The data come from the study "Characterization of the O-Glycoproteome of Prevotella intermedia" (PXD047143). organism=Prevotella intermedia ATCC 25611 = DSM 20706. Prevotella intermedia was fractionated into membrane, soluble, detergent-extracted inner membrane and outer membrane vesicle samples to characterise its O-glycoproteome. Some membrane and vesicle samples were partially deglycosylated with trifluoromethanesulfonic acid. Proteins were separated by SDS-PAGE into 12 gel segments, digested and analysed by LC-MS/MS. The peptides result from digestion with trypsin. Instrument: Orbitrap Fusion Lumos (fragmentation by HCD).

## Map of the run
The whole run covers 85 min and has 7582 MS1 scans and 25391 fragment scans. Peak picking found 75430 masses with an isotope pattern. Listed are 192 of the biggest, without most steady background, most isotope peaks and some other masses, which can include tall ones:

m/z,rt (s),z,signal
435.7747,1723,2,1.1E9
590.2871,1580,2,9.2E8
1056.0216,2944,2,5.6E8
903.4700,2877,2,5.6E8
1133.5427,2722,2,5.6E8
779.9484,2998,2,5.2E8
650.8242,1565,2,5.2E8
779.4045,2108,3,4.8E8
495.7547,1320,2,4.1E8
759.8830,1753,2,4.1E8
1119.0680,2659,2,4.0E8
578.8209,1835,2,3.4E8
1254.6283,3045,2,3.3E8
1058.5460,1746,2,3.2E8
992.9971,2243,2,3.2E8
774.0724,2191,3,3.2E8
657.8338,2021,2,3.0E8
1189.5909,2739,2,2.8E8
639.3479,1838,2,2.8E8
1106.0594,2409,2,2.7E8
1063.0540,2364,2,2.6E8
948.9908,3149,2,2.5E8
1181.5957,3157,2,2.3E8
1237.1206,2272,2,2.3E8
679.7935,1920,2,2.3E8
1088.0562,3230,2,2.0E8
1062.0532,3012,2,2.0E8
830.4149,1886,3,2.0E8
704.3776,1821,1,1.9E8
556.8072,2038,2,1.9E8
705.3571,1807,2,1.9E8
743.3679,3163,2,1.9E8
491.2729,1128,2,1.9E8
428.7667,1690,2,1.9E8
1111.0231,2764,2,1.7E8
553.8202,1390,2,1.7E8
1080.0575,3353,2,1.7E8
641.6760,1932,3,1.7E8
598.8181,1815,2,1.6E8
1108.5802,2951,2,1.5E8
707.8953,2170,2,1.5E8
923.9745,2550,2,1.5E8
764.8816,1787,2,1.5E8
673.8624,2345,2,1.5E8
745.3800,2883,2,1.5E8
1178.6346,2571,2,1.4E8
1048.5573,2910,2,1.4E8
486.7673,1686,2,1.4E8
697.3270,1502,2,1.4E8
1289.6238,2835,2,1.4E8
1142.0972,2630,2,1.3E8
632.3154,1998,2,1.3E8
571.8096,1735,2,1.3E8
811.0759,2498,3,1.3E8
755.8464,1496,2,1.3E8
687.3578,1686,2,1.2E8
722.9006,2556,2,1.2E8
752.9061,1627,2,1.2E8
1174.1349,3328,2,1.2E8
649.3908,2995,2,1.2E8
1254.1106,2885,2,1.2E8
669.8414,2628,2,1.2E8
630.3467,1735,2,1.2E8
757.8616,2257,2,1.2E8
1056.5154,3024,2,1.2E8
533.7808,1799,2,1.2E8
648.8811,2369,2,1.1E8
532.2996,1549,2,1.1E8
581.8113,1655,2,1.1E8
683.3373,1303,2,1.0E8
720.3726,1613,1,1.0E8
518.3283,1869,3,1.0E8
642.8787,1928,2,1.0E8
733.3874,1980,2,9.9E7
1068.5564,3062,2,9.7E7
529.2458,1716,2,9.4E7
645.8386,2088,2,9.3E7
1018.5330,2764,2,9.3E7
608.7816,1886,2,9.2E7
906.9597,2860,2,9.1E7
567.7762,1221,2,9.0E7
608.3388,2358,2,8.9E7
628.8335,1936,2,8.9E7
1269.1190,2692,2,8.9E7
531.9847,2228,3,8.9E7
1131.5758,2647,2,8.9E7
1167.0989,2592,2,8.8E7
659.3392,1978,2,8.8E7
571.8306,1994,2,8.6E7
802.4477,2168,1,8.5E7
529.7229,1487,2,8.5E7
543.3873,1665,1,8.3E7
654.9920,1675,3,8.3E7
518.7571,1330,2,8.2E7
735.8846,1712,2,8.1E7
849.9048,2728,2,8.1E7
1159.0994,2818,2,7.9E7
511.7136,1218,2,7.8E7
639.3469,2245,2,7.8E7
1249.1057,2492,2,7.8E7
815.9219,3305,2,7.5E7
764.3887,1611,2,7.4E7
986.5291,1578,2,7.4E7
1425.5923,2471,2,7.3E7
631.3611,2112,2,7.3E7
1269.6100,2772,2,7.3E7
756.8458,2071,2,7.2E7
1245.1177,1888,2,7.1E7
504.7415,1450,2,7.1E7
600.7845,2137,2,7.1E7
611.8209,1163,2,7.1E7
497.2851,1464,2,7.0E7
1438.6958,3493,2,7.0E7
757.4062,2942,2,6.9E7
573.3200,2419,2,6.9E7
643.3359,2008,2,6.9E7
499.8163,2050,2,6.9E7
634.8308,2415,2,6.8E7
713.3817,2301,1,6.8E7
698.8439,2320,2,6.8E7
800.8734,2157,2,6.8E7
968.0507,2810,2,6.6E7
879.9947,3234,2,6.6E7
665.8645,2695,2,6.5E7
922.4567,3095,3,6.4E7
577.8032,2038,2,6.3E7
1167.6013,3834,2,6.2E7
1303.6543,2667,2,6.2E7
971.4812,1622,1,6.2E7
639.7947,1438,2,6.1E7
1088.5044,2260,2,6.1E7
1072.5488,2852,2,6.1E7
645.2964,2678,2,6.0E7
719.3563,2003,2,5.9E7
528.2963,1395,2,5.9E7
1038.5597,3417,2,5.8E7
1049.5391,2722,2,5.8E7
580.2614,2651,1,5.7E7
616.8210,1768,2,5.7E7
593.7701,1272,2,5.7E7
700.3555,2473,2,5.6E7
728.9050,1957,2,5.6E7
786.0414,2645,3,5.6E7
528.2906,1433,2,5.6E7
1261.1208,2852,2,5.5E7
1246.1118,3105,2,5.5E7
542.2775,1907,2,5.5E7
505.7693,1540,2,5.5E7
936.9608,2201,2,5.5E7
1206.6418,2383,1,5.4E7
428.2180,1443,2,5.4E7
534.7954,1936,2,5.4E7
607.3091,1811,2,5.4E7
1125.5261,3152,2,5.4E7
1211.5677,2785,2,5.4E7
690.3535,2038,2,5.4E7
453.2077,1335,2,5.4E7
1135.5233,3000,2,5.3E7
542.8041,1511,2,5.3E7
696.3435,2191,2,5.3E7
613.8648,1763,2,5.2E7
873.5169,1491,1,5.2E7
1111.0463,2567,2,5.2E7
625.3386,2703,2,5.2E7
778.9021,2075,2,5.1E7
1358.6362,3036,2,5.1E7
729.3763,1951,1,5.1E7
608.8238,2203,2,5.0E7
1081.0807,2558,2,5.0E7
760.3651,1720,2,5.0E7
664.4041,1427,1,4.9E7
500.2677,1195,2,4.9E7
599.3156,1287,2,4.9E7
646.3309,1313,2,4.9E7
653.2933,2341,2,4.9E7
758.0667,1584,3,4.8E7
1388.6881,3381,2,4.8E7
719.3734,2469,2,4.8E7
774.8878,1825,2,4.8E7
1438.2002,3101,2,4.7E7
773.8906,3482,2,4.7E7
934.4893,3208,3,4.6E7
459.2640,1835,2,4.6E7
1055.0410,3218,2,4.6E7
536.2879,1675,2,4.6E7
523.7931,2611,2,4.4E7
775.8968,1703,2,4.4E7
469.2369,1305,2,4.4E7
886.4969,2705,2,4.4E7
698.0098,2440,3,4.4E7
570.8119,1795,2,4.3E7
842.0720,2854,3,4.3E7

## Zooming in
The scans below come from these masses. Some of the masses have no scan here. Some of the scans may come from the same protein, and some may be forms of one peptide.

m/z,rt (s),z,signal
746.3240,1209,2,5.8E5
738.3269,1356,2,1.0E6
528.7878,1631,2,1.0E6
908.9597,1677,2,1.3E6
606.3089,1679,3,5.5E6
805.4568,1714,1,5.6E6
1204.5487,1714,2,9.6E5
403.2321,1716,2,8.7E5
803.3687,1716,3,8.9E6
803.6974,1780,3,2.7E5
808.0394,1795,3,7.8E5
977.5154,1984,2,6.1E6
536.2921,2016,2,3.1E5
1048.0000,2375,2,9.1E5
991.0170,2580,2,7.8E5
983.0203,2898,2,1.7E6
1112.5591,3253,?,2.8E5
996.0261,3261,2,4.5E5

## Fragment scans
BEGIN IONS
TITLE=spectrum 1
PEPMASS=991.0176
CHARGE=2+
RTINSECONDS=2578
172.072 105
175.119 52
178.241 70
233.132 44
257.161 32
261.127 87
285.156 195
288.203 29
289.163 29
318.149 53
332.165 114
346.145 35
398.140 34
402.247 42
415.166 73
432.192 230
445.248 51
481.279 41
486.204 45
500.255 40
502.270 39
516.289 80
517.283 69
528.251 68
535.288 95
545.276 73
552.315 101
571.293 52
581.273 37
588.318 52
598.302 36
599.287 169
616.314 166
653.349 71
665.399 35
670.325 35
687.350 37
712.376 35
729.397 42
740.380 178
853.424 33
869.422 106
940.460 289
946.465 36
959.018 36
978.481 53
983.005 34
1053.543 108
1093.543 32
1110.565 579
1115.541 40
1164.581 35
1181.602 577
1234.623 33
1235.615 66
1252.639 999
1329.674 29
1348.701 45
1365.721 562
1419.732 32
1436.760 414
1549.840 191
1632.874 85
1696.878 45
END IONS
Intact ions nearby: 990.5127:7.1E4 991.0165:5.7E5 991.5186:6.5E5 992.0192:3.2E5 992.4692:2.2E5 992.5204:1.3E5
Best hit: NGIM[Oxidation]LAIAAGIAESHNLNR - 99%
Source protein: 7-cyano-7-deazaguanine synthase (queC, A0A2D3L5Q5)
Identified fragments:
1252.639	y12
1110.565	y10
1181.602	y11
1365.721	y13
1436.760	y14
940.460	y8
432.192	b4
285.156	b3
1549.840	y15
740.380	y6
599.287	b6-NH3
616.314	b6
332.165	int. M[Oxidation]LA
1053.543	y9
869.422	y7
172.072	b2
552.315	b6-CH4SO
261.127	int. IM[Oxidation]
1632.874	y16-CH4SO
516.289	y4
545.276	b5
415.166	b4-NH3
653.349	y5
517.283	a5
528.251	b5-NH3
1235.615	y12-NH3
318.149	int. GIM[Oxidation]
175.119	y1
588.318	a6
445.248	int. IM[Oxidation]LA
1696.878	y16
1348.701	y13-NH3
233.132	int. IM[Oxidation]-CO
402.247	y3
729.397	b7
481.279	b5-CH4SO
598.302	b6-H2O
959.018	precursor-CH4SO++
1164.581	y11-NH3
712.376	b7-NH3
665.399	b7-CH4SO
1234.623	y12-H2O
1093.543	y10-NH3
257.161	a3
1419.732	y14-NH3
289.163	y2

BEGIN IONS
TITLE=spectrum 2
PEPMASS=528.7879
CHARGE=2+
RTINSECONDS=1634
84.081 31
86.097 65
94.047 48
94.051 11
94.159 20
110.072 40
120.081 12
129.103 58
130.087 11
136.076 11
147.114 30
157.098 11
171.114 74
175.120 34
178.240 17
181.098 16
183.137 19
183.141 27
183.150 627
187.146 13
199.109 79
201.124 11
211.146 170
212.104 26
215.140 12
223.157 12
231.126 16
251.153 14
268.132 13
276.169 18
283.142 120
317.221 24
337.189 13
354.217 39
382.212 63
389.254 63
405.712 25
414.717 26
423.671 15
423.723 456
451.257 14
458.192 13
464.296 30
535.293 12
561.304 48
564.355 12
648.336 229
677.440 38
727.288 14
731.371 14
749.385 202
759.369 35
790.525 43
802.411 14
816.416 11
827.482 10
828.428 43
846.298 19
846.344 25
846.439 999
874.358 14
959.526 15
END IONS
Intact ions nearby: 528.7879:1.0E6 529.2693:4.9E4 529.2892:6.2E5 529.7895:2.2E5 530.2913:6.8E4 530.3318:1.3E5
Best hit: PIPTSGDLTR - 99%
Source protein: Uracil-DNA glycosylase (ung, A0AAJ3RTI3)
Identified fragments:
846.439	y8
183.150	a2
423.723	y8++
648.336	y6
749.385	y7
211.146	b2
199.109	int. PT
171.114	int. PT-CO
86.097	immonium L/I
389.254	y3
561.304	y5
828.428	y8-H2O
175.120	y1
414.717	y8-H2O++
276.169	y2
181.098	int. PT-H2O
959.526	y9
731.371	y7-H2O
458.192	int. PTSGD
187.146	int. LT-CO
215.140	int. LT
535.293	b6-H2O

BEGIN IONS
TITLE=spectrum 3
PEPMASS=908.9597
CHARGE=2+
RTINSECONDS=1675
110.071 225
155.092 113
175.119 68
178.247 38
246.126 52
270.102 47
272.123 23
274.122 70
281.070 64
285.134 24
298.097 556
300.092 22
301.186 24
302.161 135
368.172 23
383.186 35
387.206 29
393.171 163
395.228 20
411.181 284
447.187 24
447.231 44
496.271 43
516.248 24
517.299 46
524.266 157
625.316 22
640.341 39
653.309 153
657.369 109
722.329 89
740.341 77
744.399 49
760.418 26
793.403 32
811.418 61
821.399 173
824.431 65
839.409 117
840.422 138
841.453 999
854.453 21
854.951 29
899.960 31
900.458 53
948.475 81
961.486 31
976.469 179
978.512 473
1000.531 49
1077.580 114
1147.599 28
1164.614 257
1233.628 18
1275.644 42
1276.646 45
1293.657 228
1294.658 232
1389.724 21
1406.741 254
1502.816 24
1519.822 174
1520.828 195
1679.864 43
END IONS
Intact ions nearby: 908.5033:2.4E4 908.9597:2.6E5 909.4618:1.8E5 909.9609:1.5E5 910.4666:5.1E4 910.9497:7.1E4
Best hit: HC[Carbamidomethyl]IIESVHPSPLSANR - 99%
Source protein: Uracil-DNA glycosylase (ung, A0AAJ3RTI3)
Identified fragments:
841.453	y8
298.097	b2
978.512	y9
411.181	b3
1164.614	y11
1406.741	y13
1294.658	y12 13C
1293.657	y12
110.071	immonium H
1520.828	y14 13C
976.469	b8
1519.822	y14
821.399	b7-H2O
393.171	b3-H2O
524.266	b4
653.309	b5
839.409	b7
1077.580	y10
657.369	y6
722.329	b6-H2O
948.475	a8
740.341	b6
274.122	int. C[Carbamidomethyl]I
175.119	y1
824.431	y8-NH3
811.418	a7
900.458	precursor-H2O++ 13C
246.126	int. C[Carbamidomethyl]I-CO
744.399	y7
270.102	a2
1276.646	y12-H2O 13C
447.231	y4
1679.864	y15
496.271	a4
1275.644	y12-H2O
640.341	y6-NH3
383.186	a3
899.960	precursor-H2O++
961.486	y9-NH3
387.206	int. C[Carbamidomethyl]II
760.418	y14++
516.248	int. C[Carbamidomethyl]IIE
625.316	a5
1389.724	y13-NH3
395.228	int. PSPL

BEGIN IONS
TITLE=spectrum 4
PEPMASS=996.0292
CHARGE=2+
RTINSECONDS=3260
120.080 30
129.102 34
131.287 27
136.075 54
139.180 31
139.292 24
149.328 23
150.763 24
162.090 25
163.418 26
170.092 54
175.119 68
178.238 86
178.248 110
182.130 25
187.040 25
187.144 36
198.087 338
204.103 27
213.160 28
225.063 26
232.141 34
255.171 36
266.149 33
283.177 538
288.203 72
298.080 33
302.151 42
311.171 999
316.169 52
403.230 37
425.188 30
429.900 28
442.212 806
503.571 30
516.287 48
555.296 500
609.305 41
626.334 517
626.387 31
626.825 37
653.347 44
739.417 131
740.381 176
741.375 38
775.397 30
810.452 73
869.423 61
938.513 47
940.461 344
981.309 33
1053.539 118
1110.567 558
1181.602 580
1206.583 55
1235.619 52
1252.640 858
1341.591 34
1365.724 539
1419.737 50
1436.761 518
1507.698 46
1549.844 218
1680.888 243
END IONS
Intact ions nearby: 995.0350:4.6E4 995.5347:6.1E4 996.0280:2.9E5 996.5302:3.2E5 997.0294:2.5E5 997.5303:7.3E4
Relative to scan 1, the neutral mass is about 10.02 Da heavier. The peaks in common include scan 1's y8, y9, y10, y11, y12, y13, y14 and y15. Shifted by that mass: that scan's b4 to 442.212, b5 to 555.296, b6 to 626.334, b7 to 739.417.
Best hit: [Delta:H(2)C(2)]-NGIMLAIAAGIAESHNLNR - 90%
Source protein: 7-cyano-7-deazaguanine synthase (queC, A0A2D3L5Q5)
Identified fragments:
311.171	b3
1252.640	y12
442.212	b4
1181.602	y11
1110.567	y10
1365.724	y13
283.177	a3
1436.761	y14
626.334	b6
555.296	b5
940.461	y8
198.087	b2
1680.888	y16
1549.844	y15
740.381	y6
739.417	b7
1053.539	y9
810.452	b8
175.119	y1
869.423	y7
170.092	a2
1235.619	y12-NH3
316.169	int. MLA
1419.737	y14-NH3
516.287	y4
938.513	b10
653.347	y5
302.151	int. GIM
609.305	b6-NH3
626.825	y12++
425.188	b4-NH3

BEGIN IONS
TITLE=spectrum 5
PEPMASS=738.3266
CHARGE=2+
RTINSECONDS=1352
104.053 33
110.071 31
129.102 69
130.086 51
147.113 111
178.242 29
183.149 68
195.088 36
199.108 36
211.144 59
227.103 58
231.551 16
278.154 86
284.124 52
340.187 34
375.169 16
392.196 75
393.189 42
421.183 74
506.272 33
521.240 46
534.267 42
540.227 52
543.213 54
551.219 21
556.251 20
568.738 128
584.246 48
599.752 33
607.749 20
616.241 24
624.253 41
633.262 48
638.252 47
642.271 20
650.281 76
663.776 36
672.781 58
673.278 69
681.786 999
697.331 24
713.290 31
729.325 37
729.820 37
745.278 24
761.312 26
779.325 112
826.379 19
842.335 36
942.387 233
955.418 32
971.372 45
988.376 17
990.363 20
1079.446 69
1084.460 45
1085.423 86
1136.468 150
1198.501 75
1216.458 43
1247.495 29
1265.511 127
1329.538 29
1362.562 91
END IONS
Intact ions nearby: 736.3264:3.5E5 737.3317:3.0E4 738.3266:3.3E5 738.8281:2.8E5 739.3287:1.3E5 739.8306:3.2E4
Best hit: IPEGHYEEENMK - 99%
Source protein: 7-cyano-7-deazaguanine synthase (queC, A0A2D3L5Q5)
Identified fragments:
681.786	y11++
942.387	y7
1136.468	y9
568.738	y9++
1265.511	y10
779.325	y6
147.113	y1
1362.562	y11
278.154	y2
650.281	y5
392.196	y3
1198.501	b10
421.183	int. PEGH
1079.446	y8
673.278	y11-NH3++
129.102	y1-H2O
183.149	a2
211.144	b2
672.781	y11-H2O++
227.103	int. PE
284.124	int. PEG
540.227	y8++
130.086	y1-NH3
633.262	y10++
584.246	int. PEGHY
521.240	y4
1084.460	b9
534.267	b5
624.253	y10-H2O++
729.820	precursor-NH3++
729.325	precursor-H2O++
199.108	int. PE-CO
195.088	int. GH
340.187	b3
104.053	immonium M
506.272	a5
599.752	b10++
955.418	b8
110.071	immonium H
713.290	int. PEGHYE
1329.538	b11
1247.495	y10-H2O
761.312	y6-H2O
697.331	b6
826.379	b7
375.169	y3-NH3

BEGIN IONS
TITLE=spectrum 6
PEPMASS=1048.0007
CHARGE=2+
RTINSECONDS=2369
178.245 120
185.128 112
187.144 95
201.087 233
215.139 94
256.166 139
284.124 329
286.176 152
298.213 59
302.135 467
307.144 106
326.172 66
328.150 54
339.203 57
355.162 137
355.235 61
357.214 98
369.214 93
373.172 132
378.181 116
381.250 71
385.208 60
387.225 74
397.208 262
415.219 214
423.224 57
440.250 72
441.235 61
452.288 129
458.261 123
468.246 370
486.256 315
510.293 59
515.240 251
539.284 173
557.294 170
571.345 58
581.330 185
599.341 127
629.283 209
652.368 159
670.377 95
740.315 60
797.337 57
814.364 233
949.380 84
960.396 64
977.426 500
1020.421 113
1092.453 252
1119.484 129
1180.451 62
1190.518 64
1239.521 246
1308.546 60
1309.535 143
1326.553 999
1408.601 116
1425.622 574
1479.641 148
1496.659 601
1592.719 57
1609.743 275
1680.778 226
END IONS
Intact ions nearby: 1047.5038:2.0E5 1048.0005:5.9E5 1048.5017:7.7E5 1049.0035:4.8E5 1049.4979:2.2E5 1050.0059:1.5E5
Best hit: AETIALAVSFDYGQNHAC[Carbamidomethyl]K - 99%
Source protein: 7-cyano-7-deazaguanine synthase (queC, A0A2D3L5Q5)
Identified fragments:
1326.553	y11
1496.659	y13
1425.622	y12
977.426	y8
302.135	b3
468.246	b5-H2O
284.124	b3-H2O
486.256	b5
1609.743	y14
397.208	b4-H2O
1092.453	y9
515.240	y4
1239.521	y10
201.087	b2
814.364	y7
1680.778	y15
415.219	b4
629.283	y5
581.330	b6-H2O
652.368	b7-H2O
286.176	int. TIA
1479.641	y13-NH3
1309.535	y11-NH3
256.166	int. ALA
599.341	b6
458.261	a5
378.181	y3
1408.601	y12-NH3
185.128	int. IA
307.144	y2
187.144	int. TI-CO
670.377	b7
215.139	int. TI
387.225	a4
960.396	y8-NH3
355.235	int. ALAV
1308.546	y11-H2O
740.315	y6-NH3
298.213	int. IAL
571.345	a6
797.337	y7-NH3
1592.719	y14-NH3

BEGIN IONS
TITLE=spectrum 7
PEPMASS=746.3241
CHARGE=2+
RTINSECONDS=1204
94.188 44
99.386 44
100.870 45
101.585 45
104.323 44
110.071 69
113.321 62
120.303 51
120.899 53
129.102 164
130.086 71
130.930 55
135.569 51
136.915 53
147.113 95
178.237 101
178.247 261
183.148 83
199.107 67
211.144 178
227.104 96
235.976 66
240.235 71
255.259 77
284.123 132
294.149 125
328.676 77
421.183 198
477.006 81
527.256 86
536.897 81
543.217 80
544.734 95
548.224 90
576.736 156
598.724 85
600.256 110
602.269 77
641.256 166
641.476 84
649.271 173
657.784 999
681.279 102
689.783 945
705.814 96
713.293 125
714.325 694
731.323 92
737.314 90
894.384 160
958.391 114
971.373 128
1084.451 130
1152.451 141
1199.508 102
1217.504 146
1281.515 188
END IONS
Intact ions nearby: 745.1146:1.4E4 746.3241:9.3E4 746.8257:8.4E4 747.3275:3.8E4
Against scan 5, the neutral mass is about 16.00 Da heavier. Recurring here: that scan's b2, b9 and y1. Moved by the same mass, divided by the ion's charge: that scan's y2 to 294.149, y7 to 958.391, y8++ to 548.224, y9 to 1152.451, y9++ to 576.736.
Best hit: IPEGHYEEENM[Oxidation]K - 99%
Source protein: 7-cyano-7-deazaguanine synthase (queC, A0A2D3L5Q5)
Identified fragments:
657.784	y11-CH4SO++
689.783	y11++
714.325	precursor-CH4SO++
421.183	int. PEGH
1281.515	y10
211.144	b2
641.256	y10++
129.102	y1-H2O
894.384	y7-CH4SO
576.736	y9++
1217.504	y10-CH4SO
1152.451	y9
284.123	int. PEG
1084.451	b9
713.293	int. PEGHYE
294.149	y2
958.391	y7
544.734	y9-CH4SO++
147.113	y1
731.323	y6-CH4SO
548.224	y8++
737.314	precursor-H2O++
183.148	a2
130.086	y1-NH3
110.071	immonium H

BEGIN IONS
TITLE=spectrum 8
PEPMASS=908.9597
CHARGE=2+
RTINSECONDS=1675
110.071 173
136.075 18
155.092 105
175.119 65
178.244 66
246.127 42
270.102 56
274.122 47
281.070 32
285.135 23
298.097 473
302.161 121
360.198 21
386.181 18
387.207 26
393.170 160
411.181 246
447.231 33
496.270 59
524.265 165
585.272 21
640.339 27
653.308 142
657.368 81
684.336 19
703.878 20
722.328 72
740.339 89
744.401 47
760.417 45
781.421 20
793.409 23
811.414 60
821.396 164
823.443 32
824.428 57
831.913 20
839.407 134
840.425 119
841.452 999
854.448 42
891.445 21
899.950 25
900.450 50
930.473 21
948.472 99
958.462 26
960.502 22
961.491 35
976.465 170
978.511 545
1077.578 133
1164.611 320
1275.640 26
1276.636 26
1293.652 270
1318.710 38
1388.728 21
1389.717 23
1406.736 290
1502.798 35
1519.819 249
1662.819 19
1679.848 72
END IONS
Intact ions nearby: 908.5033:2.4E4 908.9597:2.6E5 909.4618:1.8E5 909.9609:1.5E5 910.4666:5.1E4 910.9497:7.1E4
Same precursor as scan 3 and at about the same time. Shared peaks include scan 3's y9, y10, y11, y12, y13, y14, y14++ and y15.
Best hit: HC[Carbamidomethyl]IIESVHPSPLSANR - 99%
Source protein: Uracil-DNA glycosylase (ung, A0AAJ3RTI3)
Identified fragments:
841.452	y8
978.511	y9
298.097	b2
1164.611	y11
1406.736	y13
1293.652	y12
1519.819	y14
411.181	b3
110.071	immonium H
976.465	b8
524.265	b4
821.396	b7-H2O
393.170	b3-H2O
653.308	b5
839.407	b7
1077.578	y10
840.425	y15++
948.472	a8
740.339	b6
657.368	y6
1679.848	y15
722.328	b6-H2O
175.119	y1
811.414	a7
496.270	a4
824.428	y8-NH3
270.102	a2
900.450	precursor-NH3++
274.122	int. C[Carbamidomethyl]I
744.401	y7
760.417	y14++
246.127	int. C[Carbamidomethyl]I-CO
1502.798	y14-NH3
961.491	y9-NH3
447.231	y4
823.443	y8-H2O
640.339	y6-NH3
387.207	int. C[Carbamidomethyl]II
1276.636	y12-NH3
958.462	b8-H2O
1275.640	y12-H2O
899.950	precursor-H2O++
1389.717	y13-NH3
960.502	y9-H2O
360.198	y3
1388.728	y13-H2O
831.913	y15-NH3++
703.878	y13++
1662.819	y15-NH3

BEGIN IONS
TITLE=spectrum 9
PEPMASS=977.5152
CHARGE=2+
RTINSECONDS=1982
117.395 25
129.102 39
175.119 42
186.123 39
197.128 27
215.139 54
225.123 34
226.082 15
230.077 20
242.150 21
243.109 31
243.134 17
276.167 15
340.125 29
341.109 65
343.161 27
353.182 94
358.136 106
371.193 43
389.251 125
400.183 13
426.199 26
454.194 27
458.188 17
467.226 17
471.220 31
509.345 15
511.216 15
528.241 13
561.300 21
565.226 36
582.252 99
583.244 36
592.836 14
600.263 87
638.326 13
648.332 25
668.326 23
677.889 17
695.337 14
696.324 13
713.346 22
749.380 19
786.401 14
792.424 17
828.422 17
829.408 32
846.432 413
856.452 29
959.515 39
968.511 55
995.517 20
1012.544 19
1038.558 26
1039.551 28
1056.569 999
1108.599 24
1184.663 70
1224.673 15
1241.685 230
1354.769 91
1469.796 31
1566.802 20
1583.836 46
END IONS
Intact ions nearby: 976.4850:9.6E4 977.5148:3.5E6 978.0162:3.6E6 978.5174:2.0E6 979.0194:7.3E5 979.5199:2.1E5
Relative to scan 2, this peptide measures about 897.45 Da heavier. Recurring here: that scan's y1, y2, y3, y5, y6, y7, y8 and y9. Moved by the same mass: that scan's b2 to 1108.599 (b10 here).
Best hit: EIQNDLGKPIPTSGDLTR - 99%
Source protein: Uracil-DNA glycosylase (ung, A0AAJ3RTI3)
Identified fragments:
1056.569	y10
846.432	y8
1241.685	y12
389.251	y3
358.136	int. QND
582.252	b5-H2O
353.182	b3-H2O
1354.769	y13
600.263	b5
1184.663	y11
968.511	precursor-H2O++
215.139	a2
1583.836	y15
371.193	b3
175.119	y1
959.515	y9
186.123	int. GK
225.123	b2-H2O
829.408	y8-NH3
1469.796	y14
471.220	int. IQND
243.109	int. QN
856.452	y16++
1039.551	y10-NH3
343.161	int. NDL
1038.558	y10-H2O
648.332	y6
1108.599	b10
713.346	b6
242.150	int. IQ
561.300	y5
230.077	int. ND
995.517	b9
1566.802	y15-NH3
749.380	y7
677.889	y13++
243.134	b2
828.422	y8-H2O
458.188	int. PTSGD
467.226	b4-H2O
792.424	y15++
276.167	y2
695.337	b6-H2O
592.836	y11++
696.324	b6-NH3
400.183	int. NDLG

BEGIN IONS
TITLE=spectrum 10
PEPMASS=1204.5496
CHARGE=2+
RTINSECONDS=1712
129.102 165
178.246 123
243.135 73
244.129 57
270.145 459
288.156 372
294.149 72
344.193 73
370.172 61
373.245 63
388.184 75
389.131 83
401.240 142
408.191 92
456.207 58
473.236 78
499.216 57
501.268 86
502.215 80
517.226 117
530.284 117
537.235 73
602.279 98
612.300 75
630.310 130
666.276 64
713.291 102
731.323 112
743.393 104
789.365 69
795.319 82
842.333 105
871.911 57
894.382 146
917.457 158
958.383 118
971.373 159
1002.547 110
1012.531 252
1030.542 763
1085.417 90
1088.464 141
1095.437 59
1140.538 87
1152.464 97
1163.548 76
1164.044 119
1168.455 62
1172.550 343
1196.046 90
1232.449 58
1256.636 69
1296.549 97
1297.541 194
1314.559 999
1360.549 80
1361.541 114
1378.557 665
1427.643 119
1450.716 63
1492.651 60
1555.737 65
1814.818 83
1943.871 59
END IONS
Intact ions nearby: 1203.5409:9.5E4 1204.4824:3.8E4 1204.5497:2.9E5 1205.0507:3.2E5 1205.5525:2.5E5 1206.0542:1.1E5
Compared with scan 7, the neutral mass is about 916.45 Da heavier. Shared peaks include that scan's y2, y7 and y9.
Best hit: SSLLEGSDKIPEGHYEEENM[Oxidation]K - 99%
Source protein: 7-cyano-7-deazaguanine synthase (queC, A0A2D3L5Q5)
Identified fragments:
1314.559	y11-CH4SO
1030.542	b10
1378.557	y11
270.145	b3-H2O
288.156	b3
1172.550	precursor-CH4SO++
1012.531	b10-H2O
129.102	y1-H2O
917.457	b9
894.382	y7-CH4SO
401.240	b4
1088.464	y9-CH4SO
1427.643	y12-CH4SO
958.383	y7
530.284	b5
1361.541	y11-NH3
731.323	y6-CH4SO
1002.547	a10
713.291	int. PEGHYE
602.279	y5-CH4SO
1152.464	y9
408.191	y3
1196.046	precursor-NH3++
389.131	int. EGSD
1814.818	y16-CH4SO
795.319	y6
1360.549	y11-H2O
473.236	y4-CH4SO
388.184	int. GSDK
344.193	y3-CH4SO
243.135	int. LE
537.235	y4
294.149	y2
1256.636	b12
789.365	b8
1555.737	y13-CH4SO
666.276	y5
1450.716	b14
373.245	a4
1943.871	y17-CH4SO
1095.437	y8
244.129	int. DK
871.911	b16++

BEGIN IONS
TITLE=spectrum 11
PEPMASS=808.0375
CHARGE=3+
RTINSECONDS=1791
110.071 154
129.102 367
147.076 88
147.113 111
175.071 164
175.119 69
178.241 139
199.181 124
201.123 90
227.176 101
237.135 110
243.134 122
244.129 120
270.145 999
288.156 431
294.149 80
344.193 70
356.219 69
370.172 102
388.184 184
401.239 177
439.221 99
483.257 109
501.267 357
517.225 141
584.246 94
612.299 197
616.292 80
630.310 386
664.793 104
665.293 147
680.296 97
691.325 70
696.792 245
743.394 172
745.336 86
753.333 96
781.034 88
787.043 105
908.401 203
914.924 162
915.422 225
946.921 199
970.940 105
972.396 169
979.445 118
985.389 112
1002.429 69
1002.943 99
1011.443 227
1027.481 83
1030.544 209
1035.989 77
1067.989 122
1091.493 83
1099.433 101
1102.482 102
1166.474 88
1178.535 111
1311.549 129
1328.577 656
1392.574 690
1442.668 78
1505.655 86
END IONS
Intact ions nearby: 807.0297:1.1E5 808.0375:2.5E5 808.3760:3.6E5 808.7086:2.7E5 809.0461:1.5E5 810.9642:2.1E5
Best hit: SSLLEGSDKIPEGHYEE[Methyl]ENM[Oxidation]K - 40% or SSLLEGSDKIPEGHYEEE[Methyl]NM[Oxidation]K - 40%
Source protein: 7-cyano-7-deazaguanine synthase (queC, A0A2D3L5Q5)
Identified fragments (first sequence):
270.145	b3-H2O
1392.574	y11
1328.577	y11-CH4SO
288.156	b3
129.102	y1-H2O
696.792	y11++
1011.443	y17++
915.422	y16-CH4SO++ 13C
1030.544	b10
908.401	y7-CH4SO
946.921	y16++
388.184	int. GSDK
401.239	b4
972.396	y7
175.071	b2
914.924	y16-CH4SO++
110.071	immonium H
665.293	y11-CH4SO++ 13C
199.181	int. LL-CO
243.134	int. LE
1067.989	y18++
244.129	int. DK
979.445	y17-CH4SO++
147.113	y1
664.793	y11-CH4SO++
1102.482	y9-CH4SO
227.176	int. LL
680.296	y5
753.333	y12++
584.246	int. PEGHY
201.123	int. SL
147.076	a2
1166.474	y9
745.336	y6-CH4SO
1505.655	y12
616.292	y5-CH4SO
294.149	y2
1035.989	y18-CH4SO++
344.193	y3-CH4SO
356.219	int. LLE
1002.429	y17-H2O++

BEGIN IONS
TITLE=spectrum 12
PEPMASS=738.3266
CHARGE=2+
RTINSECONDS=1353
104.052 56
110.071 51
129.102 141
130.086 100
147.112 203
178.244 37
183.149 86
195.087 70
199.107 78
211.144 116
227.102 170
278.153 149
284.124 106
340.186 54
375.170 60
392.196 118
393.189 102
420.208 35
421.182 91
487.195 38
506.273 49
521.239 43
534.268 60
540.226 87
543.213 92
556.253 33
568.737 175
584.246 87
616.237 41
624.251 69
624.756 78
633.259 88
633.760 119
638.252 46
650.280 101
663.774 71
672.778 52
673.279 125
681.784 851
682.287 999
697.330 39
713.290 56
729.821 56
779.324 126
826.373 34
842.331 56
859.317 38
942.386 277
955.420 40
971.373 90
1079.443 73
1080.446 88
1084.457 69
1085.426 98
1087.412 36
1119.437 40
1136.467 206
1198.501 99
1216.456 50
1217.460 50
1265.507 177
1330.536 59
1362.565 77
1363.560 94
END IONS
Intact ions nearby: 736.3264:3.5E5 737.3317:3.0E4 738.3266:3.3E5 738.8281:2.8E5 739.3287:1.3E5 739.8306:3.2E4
Same precursor as scan 5 and at about the same time. Shared peaks include scan 5's y8, y8++, y9, y9++, y10, y10++, y11 and y11++.
Best hit: IPEGHYEEENMK - 99%
Source protein: 7-cyano-7-deazaguanine synthase (queC, A0A2D3L5Q5)
Identified fragments:
682.287	y11++ 13C
681.784	y11++
942.386	y7
1136.467	y9
147.112	y1
1265.507	y10
568.737	y9++
227.102	int. PE
278.153	y2
129.102	y1-H2O
779.324	y6
633.760	y10++ 13C
392.196	y3
211.144	b2
284.124	int. PEG
650.280	y5
130.086	y1-NH3
1198.501	b10
1363.560	y11 13C
421.182	int. PEGH
1080.446	y8 13C
633.259	y10++
540.226	y8++
584.246	int. PEGHY
183.149	a2
624.756	y10-H2O++ 13C
199.107	int. PE-CO
1362.565	y11
1079.443	y8
195.087	int. GH
1084.457	b9
624.251	y10-H2O++
375.170	y3-NH3
534.268	b5
104.052	immonium M
713.290	int. PEGHYE
340.186	b3
672.778	y11-H2O++
110.071	immonium H
506.273	a5
521.239	y4
1119.437	y9-NH3
955.420	b8
697.330	b6
487.195	int. EGHY
826.373	b7

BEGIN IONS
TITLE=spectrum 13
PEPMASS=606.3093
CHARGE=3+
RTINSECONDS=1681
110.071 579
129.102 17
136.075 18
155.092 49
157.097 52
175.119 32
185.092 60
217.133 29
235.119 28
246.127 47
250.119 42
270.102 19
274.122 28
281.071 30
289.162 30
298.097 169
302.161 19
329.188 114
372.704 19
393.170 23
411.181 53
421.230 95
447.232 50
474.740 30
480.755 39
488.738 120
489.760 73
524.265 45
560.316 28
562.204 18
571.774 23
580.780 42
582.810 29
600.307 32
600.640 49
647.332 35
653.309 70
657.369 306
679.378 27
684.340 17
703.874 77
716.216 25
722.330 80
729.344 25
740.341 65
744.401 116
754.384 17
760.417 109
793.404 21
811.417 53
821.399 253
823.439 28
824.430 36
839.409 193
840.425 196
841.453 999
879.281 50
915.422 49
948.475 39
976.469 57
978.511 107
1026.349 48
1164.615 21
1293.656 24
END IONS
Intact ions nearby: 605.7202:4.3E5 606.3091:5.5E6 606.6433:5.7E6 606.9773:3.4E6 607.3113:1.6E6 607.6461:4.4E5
The same neutral mass as scan 3, in a different charge state and at about the same time. Shared peaks include scan 3's y4, y6, y7, y8, y9, y11, y12 and y14++.
Best hit: HC[Carbamidomethyl]IIESVHPSPLSANR - 99%
Source protein: Uracil-DNA glycosylase (ung, A0AAJ3RTI3)
Identified fragments:
841.453	y8
110.071	immonium H
657.369	y6
821.399	b7-H2O
840.425	y15++
839.409	b7
298.097	b2
488.738	b8++
744.401	y7
329.188	y6++
760.417	y14++
978.511	y9
421.230	y8++
722.330	b6-H2O
703.874	y13++
489.760	y9++
653.309	b5
740.341	b6
185.092	int. PS
976.469	b8
411.181	b3
811.417	a7
157.097	int. PS-CO
447.232	y4
600.640	precursor-NH3+++
246.127	int. C[Carbamidomethyl]I-CO
524.265	b4
580.780	b10++
480.755	y9-H2O++
948.475	a8
824.430	y8-NH3
647.332	y12++
600.307	precursor-H2O+++
175.119	y1
289.162	y2
582.810	y11++
235.119	int. HP
560.316	y5
274.122	int. C[Carbamidomethyl]I
823.439	y8-H2O
1293.656	y12
393.170	b3-H2O
571.774	b10-H2O++
1164.615	y11
372.704	y7++
270.102	a2

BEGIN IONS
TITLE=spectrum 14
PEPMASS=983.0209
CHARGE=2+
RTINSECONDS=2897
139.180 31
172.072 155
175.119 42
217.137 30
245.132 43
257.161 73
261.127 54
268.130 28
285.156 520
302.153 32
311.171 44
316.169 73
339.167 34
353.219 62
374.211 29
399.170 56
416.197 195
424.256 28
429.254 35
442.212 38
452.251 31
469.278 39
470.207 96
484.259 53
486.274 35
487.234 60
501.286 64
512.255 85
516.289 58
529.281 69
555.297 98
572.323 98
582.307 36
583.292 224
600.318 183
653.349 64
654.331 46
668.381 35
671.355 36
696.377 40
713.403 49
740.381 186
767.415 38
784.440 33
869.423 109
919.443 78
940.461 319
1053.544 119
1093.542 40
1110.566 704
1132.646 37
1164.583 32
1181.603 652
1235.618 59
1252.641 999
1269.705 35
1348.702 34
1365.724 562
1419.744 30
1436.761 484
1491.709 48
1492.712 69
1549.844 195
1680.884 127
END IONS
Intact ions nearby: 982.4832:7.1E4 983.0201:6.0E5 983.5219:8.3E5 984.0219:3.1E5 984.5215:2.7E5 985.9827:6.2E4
Compared with scan 1, the neutral mass is about 15.99 Da lighter. Shared peaks include scan 1's y8, y9, y10, y11, y12, y13, y14 and y15. Shifted by that mass: that scan's b4 to 416.197, b5 to 529.281, b6 to 600.318, b7 to 713.403, y16 to 1680.884.
Best hit: NGIMLAIAAGIAESHNLNR - 99%
Source protein: 7-cyano-7-deazaguanine synthase (queC, A0A2D3L5Q5)
Identified fragments:
1252.641	y12
1110.566	y10
1181.603	y11
1365.724	y13
285.156	b3
1436.761	y14
940.461	y8
583.292	b6-NH3
1549.844	y15
416.197	b4
740.381	y6
600.318	b6
172.072	b2
1680.884	y16
1053.544	y9
869.423	y7
572.323	a6
512.255	b5-NH3
316.169	int. MLA
257.161	a3
529.281	b5
501.286	a5
653.349	y5
1235.618	y12-NH3
516.289	y4
399.170	b4-NH3
713.403	b7
245.132	int. IM
175.119	y1
1093.542	y10-NH3
696.377	b7-NH3
767.415	b8-NH3
582.307	b6-H2O
429.254	int. IMLA
1348.702	y13-NH3
784.440	b8
302.153	int. GIM
1164.583	y11-NH3
1419.744	y14-NH3
217.137	int. IM-CO
268.130	b3-NH3

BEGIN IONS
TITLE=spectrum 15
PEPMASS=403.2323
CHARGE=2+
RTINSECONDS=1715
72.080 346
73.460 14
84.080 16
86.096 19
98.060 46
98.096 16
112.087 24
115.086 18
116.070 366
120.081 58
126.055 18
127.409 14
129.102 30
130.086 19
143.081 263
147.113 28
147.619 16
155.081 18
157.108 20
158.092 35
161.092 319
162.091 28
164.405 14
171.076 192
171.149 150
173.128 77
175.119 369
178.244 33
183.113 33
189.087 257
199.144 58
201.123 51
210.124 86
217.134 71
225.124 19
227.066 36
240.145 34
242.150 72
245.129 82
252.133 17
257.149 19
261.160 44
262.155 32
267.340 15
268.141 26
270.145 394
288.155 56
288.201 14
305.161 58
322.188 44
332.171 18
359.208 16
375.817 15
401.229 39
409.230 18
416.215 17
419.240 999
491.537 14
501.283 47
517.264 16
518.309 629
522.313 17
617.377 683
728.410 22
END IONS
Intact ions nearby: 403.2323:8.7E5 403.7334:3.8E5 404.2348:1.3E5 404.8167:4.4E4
Best hit: STVVPFR - 99%
Source protein: 7-cyano-7-deazaguanine synthase (queC, A0A2D3L5Q5)
Identified fragments:
419.240	y3
617.377	y5
518.309	y4
270.145	b3-H2O
175.119	y1
72.080	immonium V
161.092	a2
189.087	b2
171.076	b2-H2O
171.149	int. VV-CO
245.129	int. PF
173.128	int. TV-CO
217.134	int. PF-CO
120.081	immonium F
199.144	int. VV
305.161	y2-NH3
288.155	b3
201.123	int. TV
501.283	y4-NH3
322.188	y2
401.229	y3-H2O
158.092	y1-NH3
183.113	int. TV-H2O
112.087	immonium R-NH3
157.108	y1-H2O

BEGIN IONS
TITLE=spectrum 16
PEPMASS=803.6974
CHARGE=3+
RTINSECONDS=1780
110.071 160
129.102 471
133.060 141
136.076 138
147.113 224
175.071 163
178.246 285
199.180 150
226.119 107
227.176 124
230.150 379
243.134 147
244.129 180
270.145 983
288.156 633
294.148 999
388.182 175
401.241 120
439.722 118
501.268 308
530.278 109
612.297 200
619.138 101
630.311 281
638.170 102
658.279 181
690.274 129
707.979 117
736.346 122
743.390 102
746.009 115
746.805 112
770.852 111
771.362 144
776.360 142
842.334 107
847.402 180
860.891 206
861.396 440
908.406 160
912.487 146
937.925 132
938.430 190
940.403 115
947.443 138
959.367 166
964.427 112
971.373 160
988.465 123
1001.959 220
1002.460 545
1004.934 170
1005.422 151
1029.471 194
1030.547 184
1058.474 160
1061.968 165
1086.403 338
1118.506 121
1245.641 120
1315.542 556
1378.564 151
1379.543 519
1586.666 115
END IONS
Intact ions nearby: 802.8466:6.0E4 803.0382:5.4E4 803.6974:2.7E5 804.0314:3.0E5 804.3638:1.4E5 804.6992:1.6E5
Against scan 10, the neutral mass is about 0.99 Da heavier. Shared peaks include scan 10's b3, b4, b5, b10 and y2. Shifted by that mass: scan 10's y7 to 959.367, y11 to 1379.543.
Best hit: SSLLEGSDKIPEGHYEEEN[Deamidated]M[Oxidation]K - 90%
Source protein: 7-cyano-7-deazaguanine synthase (queC, A0A2D3L5Q5)
Identified fragments:
294.148	y2
270.145	b3-H2O
288.156	b3
1315.542	y11-CH4SO
1379.543	y11
129.102	y1-H2O
230.150	y2-CH4SO
147.113	y1
1030.547	b10
658.279	y11-CH4SO++
388.182	int. GSDK
1004.934	y17++
959.367	y7
175.071	b2
908.406	y16-CH4SO++
1058.474	b19++
110.071	immonium H
771.362	b8-H2O
136.076	immonium Y
690.274	y11++
401.241	b4
707.979	y18+++
940.403	y16++
530.278	b5

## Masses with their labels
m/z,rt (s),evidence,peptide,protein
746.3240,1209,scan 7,IPEGHYEEENM[Oxidation]K,queC
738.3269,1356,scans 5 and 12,IPEGHYEEENMK,queC
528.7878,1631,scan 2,PIPTSGDLTR,ung
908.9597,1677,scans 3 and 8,HC[Carbamidomethyl]IIESVHPSPLSANR,ung
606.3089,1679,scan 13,HC[Carbamidomethyl]IIESVHPSPLSANR,ung
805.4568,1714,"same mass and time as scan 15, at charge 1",STVVPFR,queC
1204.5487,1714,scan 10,SSLLEGSDKIPEGHYEEENM[Oxidation]K,queC
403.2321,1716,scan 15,STVVPFR,queC
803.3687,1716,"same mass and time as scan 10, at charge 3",SSLLEGSDKIPEGHYEEENM[Oxidation]K,queC
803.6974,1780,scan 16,SSLLEGSDKIPEGHYEEEN[Deamidated]M[Oxidation]K,queC
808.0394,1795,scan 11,SSLLEGSDKIPEGHYEE[Methyl]ENM[Oxidation]K (site uncertain),queC
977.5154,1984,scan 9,EIQNDLGKPIPTSGDLTR,ung
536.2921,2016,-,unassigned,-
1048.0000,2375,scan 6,AETIALAVSFDYGQNHAC[Carbamidomethyl]K,queC
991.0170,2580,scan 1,NGIM[Oxidation]LAIAAGIAESHNLNR,queC
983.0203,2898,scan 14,NGIMLAIAAGIAESHNLNR,queC
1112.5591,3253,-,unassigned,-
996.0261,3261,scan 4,[Delta:H(2)C(2)]-NGIMLAIAAGIAESHNLNR,queC

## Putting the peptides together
- Scans 1, 4, 5, 6, 7, 10, 11, 12, 14, 15 and 16: 5 peptides of 7-cyano-7-deazaguanine synthase (queC, A0A2D3L5Q5). These scans cover residues 22-40 and 70-116 of its 217 residues.
- Scans 2, 3, 8, 9 and 13: 3 peptides of Uracil-DNA glycosylase (ung, A0AAJ3RTI3). These scans cover residues 95-112 and 179-194 of its 220 residues.